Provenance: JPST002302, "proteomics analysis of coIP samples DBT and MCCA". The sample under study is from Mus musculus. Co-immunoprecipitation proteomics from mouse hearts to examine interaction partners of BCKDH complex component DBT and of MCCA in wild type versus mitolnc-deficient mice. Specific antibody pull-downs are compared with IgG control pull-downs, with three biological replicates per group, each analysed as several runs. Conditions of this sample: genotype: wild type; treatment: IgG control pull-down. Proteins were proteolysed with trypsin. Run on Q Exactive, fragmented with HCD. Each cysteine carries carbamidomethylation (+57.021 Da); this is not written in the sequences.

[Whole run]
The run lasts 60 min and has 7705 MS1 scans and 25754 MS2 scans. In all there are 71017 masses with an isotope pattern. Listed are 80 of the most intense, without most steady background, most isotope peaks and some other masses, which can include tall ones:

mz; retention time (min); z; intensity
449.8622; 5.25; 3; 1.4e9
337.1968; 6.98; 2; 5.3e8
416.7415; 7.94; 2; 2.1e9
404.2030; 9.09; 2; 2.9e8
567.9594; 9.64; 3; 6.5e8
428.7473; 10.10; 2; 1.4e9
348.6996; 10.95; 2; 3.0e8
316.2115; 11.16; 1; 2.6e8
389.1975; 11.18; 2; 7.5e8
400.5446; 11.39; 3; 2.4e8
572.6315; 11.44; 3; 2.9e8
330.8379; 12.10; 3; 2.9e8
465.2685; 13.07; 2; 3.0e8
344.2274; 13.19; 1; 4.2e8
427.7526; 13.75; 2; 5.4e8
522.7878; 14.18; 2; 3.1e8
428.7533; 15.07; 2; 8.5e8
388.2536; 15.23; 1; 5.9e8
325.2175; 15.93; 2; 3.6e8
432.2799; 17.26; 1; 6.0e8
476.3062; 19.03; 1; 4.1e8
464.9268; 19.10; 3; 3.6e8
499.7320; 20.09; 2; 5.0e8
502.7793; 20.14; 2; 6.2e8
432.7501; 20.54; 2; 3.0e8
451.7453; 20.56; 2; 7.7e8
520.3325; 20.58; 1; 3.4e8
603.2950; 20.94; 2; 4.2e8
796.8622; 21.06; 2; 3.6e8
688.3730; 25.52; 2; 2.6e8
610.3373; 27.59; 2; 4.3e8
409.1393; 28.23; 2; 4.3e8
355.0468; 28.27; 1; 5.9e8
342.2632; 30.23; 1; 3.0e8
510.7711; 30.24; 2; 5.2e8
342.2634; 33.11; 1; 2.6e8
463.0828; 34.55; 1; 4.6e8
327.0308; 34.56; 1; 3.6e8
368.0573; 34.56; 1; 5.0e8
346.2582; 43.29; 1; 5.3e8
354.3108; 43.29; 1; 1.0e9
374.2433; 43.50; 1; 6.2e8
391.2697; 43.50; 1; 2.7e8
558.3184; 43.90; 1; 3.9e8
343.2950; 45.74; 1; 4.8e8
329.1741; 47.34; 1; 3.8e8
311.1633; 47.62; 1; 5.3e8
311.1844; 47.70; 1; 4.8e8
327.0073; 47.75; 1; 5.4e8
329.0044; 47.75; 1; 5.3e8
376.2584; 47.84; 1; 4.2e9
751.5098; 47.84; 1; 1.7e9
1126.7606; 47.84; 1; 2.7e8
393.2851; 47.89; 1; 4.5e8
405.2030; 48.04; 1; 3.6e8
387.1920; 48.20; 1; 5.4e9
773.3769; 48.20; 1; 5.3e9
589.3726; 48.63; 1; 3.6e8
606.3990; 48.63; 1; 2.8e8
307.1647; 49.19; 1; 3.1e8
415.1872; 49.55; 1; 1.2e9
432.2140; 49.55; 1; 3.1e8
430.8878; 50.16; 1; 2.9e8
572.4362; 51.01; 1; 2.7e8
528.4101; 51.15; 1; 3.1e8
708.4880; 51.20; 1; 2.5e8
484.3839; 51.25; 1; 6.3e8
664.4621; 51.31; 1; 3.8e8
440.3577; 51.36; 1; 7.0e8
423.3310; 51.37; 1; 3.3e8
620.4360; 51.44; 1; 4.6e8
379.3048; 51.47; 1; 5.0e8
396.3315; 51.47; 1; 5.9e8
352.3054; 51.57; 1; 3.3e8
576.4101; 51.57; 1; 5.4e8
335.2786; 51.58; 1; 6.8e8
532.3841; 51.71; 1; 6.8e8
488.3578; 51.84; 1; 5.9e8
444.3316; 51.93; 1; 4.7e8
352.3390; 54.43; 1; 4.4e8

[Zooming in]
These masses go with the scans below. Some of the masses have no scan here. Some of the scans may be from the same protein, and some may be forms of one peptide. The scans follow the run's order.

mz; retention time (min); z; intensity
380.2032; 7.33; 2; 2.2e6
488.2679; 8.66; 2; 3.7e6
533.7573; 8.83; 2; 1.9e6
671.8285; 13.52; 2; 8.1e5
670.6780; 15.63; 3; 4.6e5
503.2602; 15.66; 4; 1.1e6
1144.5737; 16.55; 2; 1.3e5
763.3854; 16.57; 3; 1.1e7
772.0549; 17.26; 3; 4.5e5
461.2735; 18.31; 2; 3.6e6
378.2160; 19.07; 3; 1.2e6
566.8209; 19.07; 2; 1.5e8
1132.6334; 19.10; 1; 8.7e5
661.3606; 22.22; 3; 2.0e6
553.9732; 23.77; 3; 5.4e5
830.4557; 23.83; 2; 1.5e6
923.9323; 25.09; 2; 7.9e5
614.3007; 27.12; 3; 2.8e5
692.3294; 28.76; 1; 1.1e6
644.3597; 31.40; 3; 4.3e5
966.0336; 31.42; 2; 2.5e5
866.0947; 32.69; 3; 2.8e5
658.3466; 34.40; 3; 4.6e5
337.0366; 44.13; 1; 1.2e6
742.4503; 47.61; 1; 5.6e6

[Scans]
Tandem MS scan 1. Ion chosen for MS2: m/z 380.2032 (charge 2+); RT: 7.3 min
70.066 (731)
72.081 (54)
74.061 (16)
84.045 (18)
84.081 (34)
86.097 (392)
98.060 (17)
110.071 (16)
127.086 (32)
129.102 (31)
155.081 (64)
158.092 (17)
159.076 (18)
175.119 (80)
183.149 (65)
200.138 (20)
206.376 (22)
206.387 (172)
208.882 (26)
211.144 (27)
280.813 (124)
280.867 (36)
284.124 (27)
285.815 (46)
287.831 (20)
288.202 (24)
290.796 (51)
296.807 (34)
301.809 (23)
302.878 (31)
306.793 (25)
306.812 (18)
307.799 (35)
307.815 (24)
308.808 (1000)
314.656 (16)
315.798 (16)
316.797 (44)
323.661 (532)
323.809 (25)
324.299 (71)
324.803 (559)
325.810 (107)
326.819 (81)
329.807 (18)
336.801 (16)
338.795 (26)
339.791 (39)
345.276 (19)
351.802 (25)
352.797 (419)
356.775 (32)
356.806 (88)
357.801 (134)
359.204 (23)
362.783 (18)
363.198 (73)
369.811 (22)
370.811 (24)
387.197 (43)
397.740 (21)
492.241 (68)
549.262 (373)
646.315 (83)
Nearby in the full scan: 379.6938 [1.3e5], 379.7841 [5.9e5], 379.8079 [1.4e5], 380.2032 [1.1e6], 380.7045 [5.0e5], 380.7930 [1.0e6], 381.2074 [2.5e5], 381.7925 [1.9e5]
Matched peaks:
mz,ion
70.066,P immonium
74.061,T immonium
84.045,E-H2O immonium
86.097,L/I immonium
158.092,y1-NH3+
175.119,y1+
183.149,a2+
211.144,b2+
284.124,int. PGE
314.656,y6-H2O++
323.661,y6++
363.198,y3+
492.241,y4+
549.262,y5+
646.315,y6+
Putative peptide: LPGESTR
Chance of being right: 98%

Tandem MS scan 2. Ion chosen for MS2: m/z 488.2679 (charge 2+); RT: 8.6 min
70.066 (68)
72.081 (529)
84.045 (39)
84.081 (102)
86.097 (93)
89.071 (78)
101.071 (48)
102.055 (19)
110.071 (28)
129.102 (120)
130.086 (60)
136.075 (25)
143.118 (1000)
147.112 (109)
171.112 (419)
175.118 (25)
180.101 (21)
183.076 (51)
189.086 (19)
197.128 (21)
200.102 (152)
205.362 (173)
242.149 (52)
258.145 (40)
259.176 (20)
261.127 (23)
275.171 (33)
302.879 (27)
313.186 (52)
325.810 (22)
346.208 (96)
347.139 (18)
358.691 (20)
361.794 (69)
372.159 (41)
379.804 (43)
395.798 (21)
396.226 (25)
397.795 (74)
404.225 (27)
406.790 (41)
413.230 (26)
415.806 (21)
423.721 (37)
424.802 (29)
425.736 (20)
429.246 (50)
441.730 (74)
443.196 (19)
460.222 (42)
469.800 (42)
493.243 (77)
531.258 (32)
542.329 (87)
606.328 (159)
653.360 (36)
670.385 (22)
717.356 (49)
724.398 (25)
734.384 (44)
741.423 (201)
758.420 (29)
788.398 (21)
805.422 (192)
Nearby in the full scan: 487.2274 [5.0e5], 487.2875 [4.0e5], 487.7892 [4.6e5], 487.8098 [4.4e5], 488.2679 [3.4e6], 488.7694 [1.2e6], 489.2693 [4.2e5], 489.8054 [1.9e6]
Matched peaks:
mz,ion
72.081,V immonium
84.045,Q-NH3 immonium
84.081,K-NH3 immonium
86.097,L/I immonium
101.071,Q immonium
129.102,y1-H2O+
130.086,y1-NH3+
143.118,a2+
147.112,y1+
171.112,b2+
200.102,int. AQ
242.149,b3+
258.145,y2-NH3+
261.127,int. LM[Oxidation]
275.171,y2+
313.186,int. AQL
346.208,y3+
347.139,int. M[Oxidation]AQ
429.246,y4-CH4SO+
460.222,int. AQLM[Oxidation]
493.243,y4+
542.329,y5-CH4SO+
606.328,y5+
670.385,y6-CH4SO+
717.356,y6-NH3+
734.384,y6+
741.423,y7-CH4SO+
788.398,y7-NH3+
805.422,y7+
Putative peptide: AVAQLM[Oxidation]AQK
Chance of being right: 99%

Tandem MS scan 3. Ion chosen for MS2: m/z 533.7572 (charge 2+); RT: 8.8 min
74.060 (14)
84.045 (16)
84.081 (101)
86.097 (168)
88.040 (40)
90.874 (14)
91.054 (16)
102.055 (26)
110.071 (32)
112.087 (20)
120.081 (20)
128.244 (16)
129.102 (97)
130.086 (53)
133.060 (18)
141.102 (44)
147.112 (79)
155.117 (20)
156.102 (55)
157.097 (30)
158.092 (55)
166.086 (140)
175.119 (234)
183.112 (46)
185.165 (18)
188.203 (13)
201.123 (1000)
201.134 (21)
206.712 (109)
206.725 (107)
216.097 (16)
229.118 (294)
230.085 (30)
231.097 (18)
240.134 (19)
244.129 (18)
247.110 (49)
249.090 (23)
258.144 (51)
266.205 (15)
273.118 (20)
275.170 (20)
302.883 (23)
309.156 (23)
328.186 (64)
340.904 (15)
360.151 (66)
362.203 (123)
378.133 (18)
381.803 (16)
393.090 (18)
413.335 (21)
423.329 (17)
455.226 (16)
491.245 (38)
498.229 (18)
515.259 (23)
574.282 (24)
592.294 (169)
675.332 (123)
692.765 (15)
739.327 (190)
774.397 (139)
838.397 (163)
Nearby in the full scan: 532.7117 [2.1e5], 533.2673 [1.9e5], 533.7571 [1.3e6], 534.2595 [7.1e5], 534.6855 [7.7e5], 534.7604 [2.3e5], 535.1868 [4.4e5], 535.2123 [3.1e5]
Matched peaks:
mz,ion
74.060,T immonium
84.045,Q-NH3 immonium
84.081,K-NH3 immonium
86.097,L/I immonium
88.040,a1+
129.102,y1-H2O+
130.086,y1-NH3+
147.112,y1+
201.123,a2+
216.097,int. SQ
229.118,b2+
231.097,int. TQ[Deamidated]
247.110,int. VM[Oxidation]
249.090,int. M[Oxidation]T
258.144,y2-NH3+
275.170,y2+
328.186,b3+
362.203,y3+
378.133,int. M[Oxidation]TQ[Deamidated]
491.245,y4+
574.282,y5-H2O+
592.294,y5+
675.332,y6-CH4SO+
739.327,y6+
774.397,y7-CH4SO+
838.397,y7+
Putative peptide: DIVM[Oxidation]TQ[Deamidated]SQK
Chance of being right: 99%

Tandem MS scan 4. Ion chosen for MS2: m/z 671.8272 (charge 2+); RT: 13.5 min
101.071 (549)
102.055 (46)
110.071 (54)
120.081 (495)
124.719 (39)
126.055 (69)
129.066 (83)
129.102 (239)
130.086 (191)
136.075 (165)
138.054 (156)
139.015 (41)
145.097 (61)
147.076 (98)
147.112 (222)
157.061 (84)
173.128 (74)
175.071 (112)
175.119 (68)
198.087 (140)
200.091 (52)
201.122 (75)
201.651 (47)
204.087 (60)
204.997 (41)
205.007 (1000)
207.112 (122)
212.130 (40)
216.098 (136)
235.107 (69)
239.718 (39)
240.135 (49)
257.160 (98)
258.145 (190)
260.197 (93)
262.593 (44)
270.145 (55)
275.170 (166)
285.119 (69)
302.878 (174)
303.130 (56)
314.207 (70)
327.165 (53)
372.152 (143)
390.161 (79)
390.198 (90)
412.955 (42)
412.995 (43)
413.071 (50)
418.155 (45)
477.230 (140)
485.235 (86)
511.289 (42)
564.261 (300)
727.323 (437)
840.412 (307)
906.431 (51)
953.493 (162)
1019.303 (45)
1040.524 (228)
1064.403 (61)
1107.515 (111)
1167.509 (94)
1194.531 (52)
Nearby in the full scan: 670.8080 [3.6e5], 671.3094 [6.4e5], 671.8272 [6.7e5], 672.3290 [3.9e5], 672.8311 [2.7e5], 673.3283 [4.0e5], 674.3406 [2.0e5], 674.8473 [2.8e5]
Matched peaks:
mz,ion
101.071,Q immonium
129.102,y1-H2O+
130.086,y1-NH3+
136.075,Y immonium
147.076,a2+
147.112,y1+
157.061,b2-H2O+
175.071,b2+
257.160,y2-H2O+
258.145,y2-NH3+
275.170,y2+
285.119,b3-H2O+
303.130,b3+
314.207,int. SLL
372.152,b4-H2O+
390.161,b4+
390.198,y3+
418.155,int. SSN[Deamidated]Q
477.230,y4+
485.235,b5-H2O+
564.261,y5+
727.323,y6+
840.412,y7+
953.493,y8+
1040.524,y9+
Putative peptide: SSQSLLYSSN[Deamidated]QK
Chance of being right: 99%

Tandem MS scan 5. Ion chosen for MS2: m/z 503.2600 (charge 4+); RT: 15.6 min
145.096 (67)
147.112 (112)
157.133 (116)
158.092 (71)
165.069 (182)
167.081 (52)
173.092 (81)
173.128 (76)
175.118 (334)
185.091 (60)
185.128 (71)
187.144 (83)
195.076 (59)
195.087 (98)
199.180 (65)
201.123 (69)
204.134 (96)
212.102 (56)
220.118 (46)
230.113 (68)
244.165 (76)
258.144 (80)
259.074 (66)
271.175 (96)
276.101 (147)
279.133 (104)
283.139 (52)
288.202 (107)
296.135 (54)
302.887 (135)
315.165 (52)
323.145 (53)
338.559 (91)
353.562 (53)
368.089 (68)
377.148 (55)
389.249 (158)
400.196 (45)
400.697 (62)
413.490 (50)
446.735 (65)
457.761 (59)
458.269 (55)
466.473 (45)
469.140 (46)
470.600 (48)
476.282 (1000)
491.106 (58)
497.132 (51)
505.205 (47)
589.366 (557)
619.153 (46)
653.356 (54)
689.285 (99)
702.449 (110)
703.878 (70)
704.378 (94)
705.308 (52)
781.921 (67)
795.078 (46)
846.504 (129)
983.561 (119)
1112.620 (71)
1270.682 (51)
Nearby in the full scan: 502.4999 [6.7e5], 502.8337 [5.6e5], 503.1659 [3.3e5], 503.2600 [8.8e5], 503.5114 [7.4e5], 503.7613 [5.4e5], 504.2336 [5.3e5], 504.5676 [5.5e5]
Matched peaks:
mz,ion
145.096,int. TA-CO
158.092,y1-NH3+
173.092,int. TA
173.128,int. VT-CO
175.118,y1+
195.087,int. GH
201.123,int. VT
212.102,b2-CH4SO+
230.113,int. QT
258.144,int. GVT
259.074,b2-NH3+
271.175,y2-NH3+
276.101,b2+
288.202,y2+
296.135,int. TGH
315.165,int. GVTG
323.145,int. GHQ
377.148,b3+
389.249,y3+
458.269,y4-H2O+
476.282,y4+
505.205,b5+
589.366,y5+
653.356,y12++
702.449,y6+
703.878,y13++
704.378,y13++ iso1
781.921,y15++
846.504,y8+
983.561,y9+
Putative peptide: M[Oxidation]QTAGVTGHQHGSILSTLR
Chance of being right: 99%

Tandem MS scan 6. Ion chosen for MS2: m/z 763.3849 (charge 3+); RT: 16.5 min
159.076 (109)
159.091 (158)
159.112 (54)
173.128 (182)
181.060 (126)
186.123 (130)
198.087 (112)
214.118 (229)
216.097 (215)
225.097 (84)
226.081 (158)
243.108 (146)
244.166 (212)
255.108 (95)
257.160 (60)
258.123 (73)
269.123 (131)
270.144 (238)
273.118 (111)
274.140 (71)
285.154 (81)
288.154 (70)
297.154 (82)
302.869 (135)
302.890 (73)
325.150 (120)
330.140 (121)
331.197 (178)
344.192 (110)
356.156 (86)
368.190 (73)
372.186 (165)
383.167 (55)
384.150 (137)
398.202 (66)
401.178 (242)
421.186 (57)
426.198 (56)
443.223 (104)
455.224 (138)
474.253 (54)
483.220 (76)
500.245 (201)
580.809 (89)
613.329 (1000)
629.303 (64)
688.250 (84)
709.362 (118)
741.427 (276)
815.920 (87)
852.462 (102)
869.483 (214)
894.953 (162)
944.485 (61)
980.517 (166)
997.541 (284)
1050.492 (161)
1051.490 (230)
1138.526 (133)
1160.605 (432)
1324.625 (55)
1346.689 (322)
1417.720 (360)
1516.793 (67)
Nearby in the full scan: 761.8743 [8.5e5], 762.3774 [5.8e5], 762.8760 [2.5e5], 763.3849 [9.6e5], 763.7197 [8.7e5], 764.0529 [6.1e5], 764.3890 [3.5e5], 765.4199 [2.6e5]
Matched peaks:
mz,ion
159.076,b2+
159.091,W immonium
186.123,int. NV-CO
198.087,int. SQ-H2O
214.118,int. NV
216.097,int. SQ
243.108,int. QN
244.166,y2+
255.108,int. GTN-H2O
257.160,int. QK
258.123,int. AW
269.123,b3-H2O+
273.118,int. GTN
285.154,int. NVA
330.140,int. SQN
331.197,y3+
372.186,int. NVGT
383.167,b4-H2O+
384.150,b4-NH3+
401.178,b4+
421.186,int. AWY
483.220,b5-NH3+
500.245,b5+
580.809,y10++
613.329,y6+
709.362,y12++
741.427,y7+
815.920,y14++
852.462,y8-NH3+
869.483,y8+
894.953,y16++
944.485,y17++
980.517,y9-NH3+
997.541,y9+
1160.605,y10+
1346.689,y11+
1417.720,y12+
1516.793,y13+
Putative peptide: ASQNVGTNVAWYQQKPGQSPK
Chance of being right: 99%

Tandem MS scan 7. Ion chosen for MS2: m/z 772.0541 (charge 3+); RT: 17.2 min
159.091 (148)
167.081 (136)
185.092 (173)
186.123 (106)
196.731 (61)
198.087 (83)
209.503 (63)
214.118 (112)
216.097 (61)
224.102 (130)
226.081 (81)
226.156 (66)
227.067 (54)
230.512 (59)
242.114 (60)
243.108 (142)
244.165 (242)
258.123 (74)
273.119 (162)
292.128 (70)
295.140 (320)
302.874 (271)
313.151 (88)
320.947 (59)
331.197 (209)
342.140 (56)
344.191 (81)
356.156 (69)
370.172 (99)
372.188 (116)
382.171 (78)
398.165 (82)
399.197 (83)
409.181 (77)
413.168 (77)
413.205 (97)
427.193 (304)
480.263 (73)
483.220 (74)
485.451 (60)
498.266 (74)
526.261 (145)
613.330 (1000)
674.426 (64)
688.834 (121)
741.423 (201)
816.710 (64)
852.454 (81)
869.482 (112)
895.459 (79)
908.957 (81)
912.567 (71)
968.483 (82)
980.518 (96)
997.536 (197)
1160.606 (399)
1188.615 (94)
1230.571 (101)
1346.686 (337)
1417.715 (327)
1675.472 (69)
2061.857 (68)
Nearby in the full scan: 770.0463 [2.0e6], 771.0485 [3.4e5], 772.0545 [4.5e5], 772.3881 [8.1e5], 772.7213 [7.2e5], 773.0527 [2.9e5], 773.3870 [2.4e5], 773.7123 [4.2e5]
Relative to scan 6, the neutral mass is about 26.01 Da heavier. Shared peaks include scan 6's y3+, y6+, y7+, y8+, y9+, y10+, y11+ and y12+. Moved by the same mass: that scan's b4+ to 427.193, b5+ to 526.261.
Matched peaks:
mz,ion
159.091,W immonium
167.081,b2-H2O+
185.092,b2+
186.123,int. NV-CO
198.087,int. SQ-H2O
214.118,int. NV
216.097,int. SQ
226.156,y2-H2O+
243.108,int. QN
244.165,y2+
258.123,int. AW
273.119,int. GTN
292.128,int. YQ
295.140,b3-H2O+
313.151,b3+
331.197,y3+
370.172,int. PGQS
372.188,int. NVGT
399.197,a4+
409.181,b4-H2O+
427.193,b4+
498.266,y5-H2O+
526.261,b5+
613.330,y6+
741.423,y7+
852.454,y8-NH3+
869.482,y8+
968.483,b10+
980.518,y9-NH3+
997.536,y9+
1160.606,y10+
1346.686,y11+
1417.715,y12+
Putative peptide: [Delta:H(2)C(2)]-ASQNVGTNVAWYQQKPGQSPK
Chance of being right: 90%

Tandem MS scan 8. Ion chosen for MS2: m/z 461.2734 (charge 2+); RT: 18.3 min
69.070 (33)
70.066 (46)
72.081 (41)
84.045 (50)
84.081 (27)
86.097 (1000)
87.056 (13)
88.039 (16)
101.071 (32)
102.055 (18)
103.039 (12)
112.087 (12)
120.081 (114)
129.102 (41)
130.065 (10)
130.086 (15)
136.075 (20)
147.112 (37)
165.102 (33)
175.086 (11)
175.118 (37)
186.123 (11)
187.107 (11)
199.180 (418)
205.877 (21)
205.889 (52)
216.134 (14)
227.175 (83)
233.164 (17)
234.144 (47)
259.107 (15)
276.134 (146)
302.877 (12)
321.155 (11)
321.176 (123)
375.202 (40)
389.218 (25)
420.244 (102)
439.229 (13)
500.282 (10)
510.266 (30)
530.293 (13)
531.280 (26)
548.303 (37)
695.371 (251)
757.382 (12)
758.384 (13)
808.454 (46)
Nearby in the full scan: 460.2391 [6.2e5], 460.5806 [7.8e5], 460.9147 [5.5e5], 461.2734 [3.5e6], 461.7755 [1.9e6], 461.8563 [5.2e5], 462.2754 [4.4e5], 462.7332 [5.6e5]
Matched peaks:
mz,ion
72.081,V immonium
84.045,Q-NH3 immonium
84.081,K-NH3 immonium
86.097,L/I immonium
101.071,Q immonium
120.081,F immonium
129.102,y1-H2O+
130.086,y1-NH3+
147.112,y1+
187.107,int. VS
199.180,a2+
216.134,y2-H2O+
227.175,b2+
234.144,y2+
276.134,int. FQ
321.176,y3+
375.202,int. FQV
389.218,int. IFQ
420.244,y4+
530.293,y5-H2O+
531.280,y5-NH3+
548.303,y5+
695.371,y6+
808.454,y7+
Putative peptide: IIFQVSSK
Chance of being right: 99%
Probable second peptide in the scan: TRLEQEIATYR, 3+, precursor 460.58. Ions: y1+ 175.118, y3+ 439.229, b4+ 500.282, y4+ 510.266, b6+ 757.382

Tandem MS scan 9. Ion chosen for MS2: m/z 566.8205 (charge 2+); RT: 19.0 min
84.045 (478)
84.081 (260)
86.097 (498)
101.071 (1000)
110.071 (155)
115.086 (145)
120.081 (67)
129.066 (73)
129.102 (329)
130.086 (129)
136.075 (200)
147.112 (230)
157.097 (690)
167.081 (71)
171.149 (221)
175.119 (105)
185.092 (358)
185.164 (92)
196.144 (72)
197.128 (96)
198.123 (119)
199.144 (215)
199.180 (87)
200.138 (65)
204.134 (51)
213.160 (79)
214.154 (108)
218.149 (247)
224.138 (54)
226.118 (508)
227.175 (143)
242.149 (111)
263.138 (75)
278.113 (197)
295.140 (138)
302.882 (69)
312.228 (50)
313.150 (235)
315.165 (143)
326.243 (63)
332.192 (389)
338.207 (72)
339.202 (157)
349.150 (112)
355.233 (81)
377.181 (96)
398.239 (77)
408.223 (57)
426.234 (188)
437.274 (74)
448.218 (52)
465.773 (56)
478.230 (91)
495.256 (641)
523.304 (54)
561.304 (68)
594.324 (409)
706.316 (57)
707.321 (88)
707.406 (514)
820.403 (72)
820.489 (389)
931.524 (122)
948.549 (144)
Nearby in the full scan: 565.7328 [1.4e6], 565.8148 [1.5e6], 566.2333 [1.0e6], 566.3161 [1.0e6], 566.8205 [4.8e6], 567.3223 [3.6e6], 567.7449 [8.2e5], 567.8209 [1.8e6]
Matched peaks:
mz,ion
84.045,Q-NH3 immonium
84.081,K-NH3 immonium
86.097,L/I immonium
101.071,Q immonium
129.102,y1-H2O+
130.086,y1-NH3+
136.075,Y immonium
147.112,y1+
157.097,a2+
167.081,b2-H2O+
185.092,b2+
185.164,int. LV-CO
198.123,int. PQ-CO
199.180,int. LL-CO
200.138,y2-H2O+
213.160,int. LV
214.154,int. QL-CO
218.149,y2+
226.118,int. PQ
227.175,int. LL
242.149,int. QL
263.138,int. VY
278.113,int. YN
295.140,b3-H2O+
313.150,b3+
315.165,y3-NH3+
326.243,int. LLV
332.192,y3+
339.202,int. PQL
349.150,int. YNA
355.233,int. QLL
377.181,int. VYN
398.239,a4+
408.223,b4-H2O+
426.234,b4+
448.218,int. VYNA
478.230,y4-NH3+
495.256,y4+
523.304,y9++
594.324,y5+
707.406,y6+
820.489,y7+
931.524,y8-NH3+
948.549,y8+
Putative peptide: SPQLLVYNAK
Chance of being right: 99%

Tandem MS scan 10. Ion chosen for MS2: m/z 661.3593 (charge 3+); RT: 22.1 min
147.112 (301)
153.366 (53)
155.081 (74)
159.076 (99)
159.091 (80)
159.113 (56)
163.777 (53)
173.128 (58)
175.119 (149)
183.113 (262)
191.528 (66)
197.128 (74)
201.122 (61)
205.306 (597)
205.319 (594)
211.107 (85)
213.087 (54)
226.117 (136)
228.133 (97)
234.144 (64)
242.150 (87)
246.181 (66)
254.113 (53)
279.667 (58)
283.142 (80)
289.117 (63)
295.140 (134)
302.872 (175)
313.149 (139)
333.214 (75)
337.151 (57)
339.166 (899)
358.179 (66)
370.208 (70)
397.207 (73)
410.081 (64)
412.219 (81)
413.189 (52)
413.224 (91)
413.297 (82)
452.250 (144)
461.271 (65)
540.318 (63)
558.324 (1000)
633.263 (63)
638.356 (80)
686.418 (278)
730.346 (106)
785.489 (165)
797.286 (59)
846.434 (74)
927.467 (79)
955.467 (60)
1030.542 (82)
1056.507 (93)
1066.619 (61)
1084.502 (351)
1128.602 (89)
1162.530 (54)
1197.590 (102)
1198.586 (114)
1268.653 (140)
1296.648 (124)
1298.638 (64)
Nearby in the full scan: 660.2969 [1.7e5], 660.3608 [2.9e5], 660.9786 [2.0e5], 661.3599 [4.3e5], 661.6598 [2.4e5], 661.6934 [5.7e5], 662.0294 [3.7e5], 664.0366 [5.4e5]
Matched peaks:
mz,ion
147.112,y1+
226.117,int. PGA
246.181,y2+
279.667,y6++
313.149,int. PGAS
333.214,y3+
370.208,int. QLQ
412.219,int. PGASV
461.271,y5+
540.318,y6-H2O+
558.324,y6+
686.418,y7+
785.489,y8+
955.467,b9+
1084.502,b10+
1197.590,b11+
1198.586,b11+ iso1
1268.653,a12+
1296.648,b12+
Putative peptide: [Formyl]-DVQLQQSGAELVKPGASVK
Chance of being right: 60%

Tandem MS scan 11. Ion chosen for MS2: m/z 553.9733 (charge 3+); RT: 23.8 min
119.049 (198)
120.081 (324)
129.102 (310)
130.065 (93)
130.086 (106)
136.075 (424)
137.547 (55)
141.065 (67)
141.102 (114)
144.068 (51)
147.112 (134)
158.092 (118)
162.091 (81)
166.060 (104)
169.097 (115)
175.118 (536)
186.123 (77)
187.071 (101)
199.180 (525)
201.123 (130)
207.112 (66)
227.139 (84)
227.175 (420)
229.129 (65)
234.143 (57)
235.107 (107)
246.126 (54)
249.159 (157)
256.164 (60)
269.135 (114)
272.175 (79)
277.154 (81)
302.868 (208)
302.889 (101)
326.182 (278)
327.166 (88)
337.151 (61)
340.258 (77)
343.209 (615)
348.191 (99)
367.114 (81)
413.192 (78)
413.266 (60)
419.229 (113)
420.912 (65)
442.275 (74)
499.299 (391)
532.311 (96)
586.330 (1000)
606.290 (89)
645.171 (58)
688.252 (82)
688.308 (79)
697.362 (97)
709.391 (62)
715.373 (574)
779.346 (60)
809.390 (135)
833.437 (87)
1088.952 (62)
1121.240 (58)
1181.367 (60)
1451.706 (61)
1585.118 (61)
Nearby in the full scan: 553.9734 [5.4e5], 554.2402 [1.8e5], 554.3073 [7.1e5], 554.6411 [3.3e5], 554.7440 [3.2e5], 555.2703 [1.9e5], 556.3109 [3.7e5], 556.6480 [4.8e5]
Matched peaks:
mz,ion
136.075,Y immonium
141.102,int. PA-CO
158.092,y1-NH3+
169.097,int. PA
175.118,y1+
199.180,a2+
207.112,int. YA-CO
227.175,b2+
229.129,y2-NH3+
235.107,int. YA
249.159,int. IY-CO
277.154,int. IY
326.182,y3-NH3+
340.258,b3+
343.209,y3+
348.191,int. IYA
419.229,int. IYAA
442.275,y4+
499.299,y5+
586.330,y6+
697.362,y7-H2O+
715.373,y7+
Putative peptide: LLIYAASNVESGVPAR
Chance of being right: 99%

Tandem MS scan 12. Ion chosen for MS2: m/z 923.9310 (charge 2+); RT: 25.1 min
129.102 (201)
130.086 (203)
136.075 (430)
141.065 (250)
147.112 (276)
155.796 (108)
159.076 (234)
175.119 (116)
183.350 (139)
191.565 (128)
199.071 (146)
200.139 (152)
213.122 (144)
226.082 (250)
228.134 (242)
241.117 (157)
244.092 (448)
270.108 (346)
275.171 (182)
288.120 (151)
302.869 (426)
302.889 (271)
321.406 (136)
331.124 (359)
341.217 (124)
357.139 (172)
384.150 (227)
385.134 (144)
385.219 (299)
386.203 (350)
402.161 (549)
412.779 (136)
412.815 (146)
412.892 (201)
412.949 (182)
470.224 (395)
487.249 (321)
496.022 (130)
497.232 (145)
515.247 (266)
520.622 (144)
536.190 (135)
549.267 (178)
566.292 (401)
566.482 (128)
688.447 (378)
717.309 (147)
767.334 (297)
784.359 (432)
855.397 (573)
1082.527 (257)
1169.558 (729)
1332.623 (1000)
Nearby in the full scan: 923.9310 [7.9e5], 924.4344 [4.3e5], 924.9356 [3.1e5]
Matched peaks:
mz,ion
129.102,y1-H2O+
130.086,y1-NH3+
136.075,Y immonium
141.065,b2-H2O+
147.112,y1+
159.076,b2+
200.139,int. NI-CO
226.082,int. EN-H2O
228.134,int. NI
244.092,int. EN
270.108,b3-H2O+
275.171,y2+
288.120,b3+
331.124,int. SEN
384.150,b4-H2O+
385.134,b4-NH3+
385.219,y3-H2O+
386.203,y3-NH3+
402.161,b4+
487.249,a5+
497.232,b5-H2O+
515.247,b5+
549.267,y4-NH3+
566.292,y4+
767.334,y5-NH3+
784.359,y5+
855.397,y6+
1082.527,y8+
1169.558,y9+
1332.623,y10+
Putative peptide: ASENIYSNLAW[Dioxidation]YQQK
Chance of being right: 90%

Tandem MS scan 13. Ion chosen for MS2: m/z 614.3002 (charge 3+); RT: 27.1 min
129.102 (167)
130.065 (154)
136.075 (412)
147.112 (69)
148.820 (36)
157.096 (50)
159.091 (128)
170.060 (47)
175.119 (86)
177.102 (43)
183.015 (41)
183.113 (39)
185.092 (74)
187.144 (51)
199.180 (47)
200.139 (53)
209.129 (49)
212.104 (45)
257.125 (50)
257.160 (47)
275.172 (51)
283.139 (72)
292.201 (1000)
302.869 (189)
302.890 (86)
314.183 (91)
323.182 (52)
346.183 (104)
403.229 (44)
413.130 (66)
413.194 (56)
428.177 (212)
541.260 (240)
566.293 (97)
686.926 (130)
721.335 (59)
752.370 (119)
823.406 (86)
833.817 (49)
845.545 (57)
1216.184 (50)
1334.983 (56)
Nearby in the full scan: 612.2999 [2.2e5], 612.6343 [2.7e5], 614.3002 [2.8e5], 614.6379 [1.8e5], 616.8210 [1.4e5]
Compared with scan 12, the neutral mass is about 5.97 Da lighter. The peaks in common include that scan's y1+, y2+ and y4+.
Matched peaks:
mz,ion
129.102,y1-H2O+
136.075,Y immonium
147.112,y1+
157.096,a2+
159.091,W immonium
185.092,b2+
257.160,y2-H2O+
275.172,y2+
403.229,y3+
428.177,b4+
541.260,b5+
566.293,y4+
752.370,y5+
823.406,y6+
Putative peptide: [Delta:H(2)C(2)]-ASENIYSNLAWYQQK
Chance of being right: 90%

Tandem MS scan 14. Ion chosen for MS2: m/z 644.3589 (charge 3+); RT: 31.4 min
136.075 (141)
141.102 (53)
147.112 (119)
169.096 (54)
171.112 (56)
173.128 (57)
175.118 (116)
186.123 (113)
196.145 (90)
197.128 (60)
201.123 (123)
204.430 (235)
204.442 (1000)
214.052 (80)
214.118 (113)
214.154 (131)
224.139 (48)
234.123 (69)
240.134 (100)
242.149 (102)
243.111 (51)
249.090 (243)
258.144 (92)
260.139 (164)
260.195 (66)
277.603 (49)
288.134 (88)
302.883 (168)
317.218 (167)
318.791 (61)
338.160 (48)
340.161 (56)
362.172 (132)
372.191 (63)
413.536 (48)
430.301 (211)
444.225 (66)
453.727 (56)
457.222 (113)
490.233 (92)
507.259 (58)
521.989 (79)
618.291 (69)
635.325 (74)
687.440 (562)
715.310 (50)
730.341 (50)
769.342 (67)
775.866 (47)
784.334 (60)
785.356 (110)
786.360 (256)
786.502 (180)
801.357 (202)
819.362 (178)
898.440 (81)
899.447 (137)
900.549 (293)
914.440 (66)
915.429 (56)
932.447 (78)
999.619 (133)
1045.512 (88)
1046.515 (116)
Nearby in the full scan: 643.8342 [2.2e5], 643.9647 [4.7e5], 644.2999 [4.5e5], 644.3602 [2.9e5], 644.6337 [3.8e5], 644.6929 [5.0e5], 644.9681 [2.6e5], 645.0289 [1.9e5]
Matched peaks:
mz,ion
147.112,y1+
240.134,int. GSI-H2O
249.090,b2+
258.144,int. GSI
260.195,y2+
317.218,y3+
362.172,b3+
430.301,y4+
490.233,b4+
618.291,b5+
687.440,y7+
715.310,b7-NH3+
786.502,y8+
801.357,b8-H2O+
819.362,b8+
900.549,y9+
914.440,b9-H2O+
915.429,b9-NH3+
932.447,b9+
999.619,y10+
Putative peptide: TM[Oxidation]IQQGGSIVNVGSIIGLK
Chance of being right: 99%

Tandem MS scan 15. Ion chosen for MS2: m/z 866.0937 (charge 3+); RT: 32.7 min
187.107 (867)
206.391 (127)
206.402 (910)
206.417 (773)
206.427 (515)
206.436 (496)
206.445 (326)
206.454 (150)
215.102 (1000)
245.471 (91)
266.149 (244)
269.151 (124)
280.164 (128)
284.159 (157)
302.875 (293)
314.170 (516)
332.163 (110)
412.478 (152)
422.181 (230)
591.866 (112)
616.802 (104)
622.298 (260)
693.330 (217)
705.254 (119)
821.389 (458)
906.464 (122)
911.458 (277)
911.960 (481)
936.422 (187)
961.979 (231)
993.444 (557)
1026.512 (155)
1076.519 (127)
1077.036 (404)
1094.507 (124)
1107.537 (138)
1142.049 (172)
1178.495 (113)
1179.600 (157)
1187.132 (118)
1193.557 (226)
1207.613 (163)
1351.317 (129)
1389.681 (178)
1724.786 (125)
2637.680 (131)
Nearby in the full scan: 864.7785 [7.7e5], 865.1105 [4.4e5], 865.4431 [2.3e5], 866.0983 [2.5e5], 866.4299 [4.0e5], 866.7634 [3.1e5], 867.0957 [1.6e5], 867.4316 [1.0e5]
Matched peaks: none made
Putative peptide: no peptide assigned

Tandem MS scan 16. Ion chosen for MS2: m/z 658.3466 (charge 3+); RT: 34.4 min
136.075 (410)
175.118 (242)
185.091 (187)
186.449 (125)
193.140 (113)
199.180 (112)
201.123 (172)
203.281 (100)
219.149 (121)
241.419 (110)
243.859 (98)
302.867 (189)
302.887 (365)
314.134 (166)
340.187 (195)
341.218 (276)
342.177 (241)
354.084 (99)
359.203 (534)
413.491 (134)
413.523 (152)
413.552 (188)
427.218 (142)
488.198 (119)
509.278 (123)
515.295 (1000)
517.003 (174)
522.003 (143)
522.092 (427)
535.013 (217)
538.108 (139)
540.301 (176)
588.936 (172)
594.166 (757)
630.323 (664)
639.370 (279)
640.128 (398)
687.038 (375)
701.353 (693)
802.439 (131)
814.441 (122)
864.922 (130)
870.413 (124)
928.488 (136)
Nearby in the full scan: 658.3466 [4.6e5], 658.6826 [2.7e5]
Matched peaks:
mz,ion
136.075,Y immonium
175.118,y1+
185.091,b2+
314.134,b3+
340.187,int. PQ[Deamidated]L
342.177,y3-NH3+
359.203,y3+
427.218,b4+
515.295,y5+
540.301,b5+
630.323,y6+
639.370,b6+
701.353,y7+
802.439,b7+
814.441,y8+
928.488,y9+
Putative peptide: SPQ[Deamidated]LLVYAATNLADGVPSR
Chance of being right: 98%

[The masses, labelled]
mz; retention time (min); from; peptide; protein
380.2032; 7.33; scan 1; LPGESTR; Sdr39u1
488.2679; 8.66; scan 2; AVAQLM[Oxidation]AQK; Cbr4
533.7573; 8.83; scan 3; DIVM[Oxidation]TQ[Deamidated]SQK; Anti-HIV fusion peptide monocolonal anitbody light chain vFP5.01 (A0A2S0DFH5)
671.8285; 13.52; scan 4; SSQSLLYSSN[Deamidated]QK; Aberrantly recombined kappa chain Vk8/J1 region (A2N494)
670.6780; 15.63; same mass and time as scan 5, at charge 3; M[Oxidation]QTAGVTGHQHGSILSTLR; Slc25a42
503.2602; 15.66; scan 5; M[Oxidation]QTAGVTGHQHGSILSTLR; Slc25a42
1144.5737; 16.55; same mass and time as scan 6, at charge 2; ASQNVGTNVAWYQQKPGQSPK; Igkv6-15
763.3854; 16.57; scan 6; ASQNVGTNVAWYQQKPGQSPK; Igkv6-15
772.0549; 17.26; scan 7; [Delta:H(2)C(2)]-ASQNVGTNVAWYQQKPGQSPK; Igkv6-15
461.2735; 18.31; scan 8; IIFQVSSK; Slc25a42
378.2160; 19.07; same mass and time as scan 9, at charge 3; SPQLLVYNAK; Igk
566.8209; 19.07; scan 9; SPQLLVYNAK; Igk
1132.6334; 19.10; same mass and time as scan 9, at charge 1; SPQLLVYNAK; Igk
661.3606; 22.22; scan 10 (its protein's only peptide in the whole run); [Formyl]-DVQLQQSGAELVKPGASVK (uncertain); Fd (A2NXE9), if the peptide is right (rests on one peptide)
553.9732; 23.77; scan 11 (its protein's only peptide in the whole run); LLIYAASNVESGVPAR; Anti-myosin immunoglobulin light chain variable region (Q9JL80) (rests on one peptide)
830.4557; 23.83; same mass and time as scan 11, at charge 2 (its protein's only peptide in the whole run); LLIYAASNVESGVPAR; Anti-myosin immunoglobulin light chain variable region (Q9JL80) (rests on one peptide)
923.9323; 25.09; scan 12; ASENIYSNLAW[Dioxidation]YQQK; Igk
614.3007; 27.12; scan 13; [Delta:H(2)C(2)]-ASENIYSNLAWYQQK; Igk
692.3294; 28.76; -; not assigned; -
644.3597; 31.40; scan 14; TM[Oxidation]IQQGGSIVNVGSIIGLK; Cbr4
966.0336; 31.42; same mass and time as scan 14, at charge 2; TM[Oxidation]IQQGGSIVNVGSIIGLK; Cbr4
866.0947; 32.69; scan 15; not assigned; -
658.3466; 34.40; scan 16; SPQ[Deamidated]LLVYAATNLADGVPSR; Igk
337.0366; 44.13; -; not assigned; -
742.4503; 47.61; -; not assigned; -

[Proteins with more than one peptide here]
- Scans 2 and 14: 2 peptides of 3-oxoacyl-[acyl-carrier-protein] reductase (Cbr4, Q91VT4). These scans cover residues 17-25 and 121-139 of its 236 residues.
- Scans 5 and 8: 2 peptides of Mitochondrial coenzyme A transporter SLC25A42 (Slc25a42, Q8R0Y8). These scans cover residues 59-66 and 254-272 of its 318 residues.
- Scans 12, 13 and 16: 2 peptides of Igk protein (Igk, I6L958). These scans cover residues 45-59 and 63-81 of its 234 residues.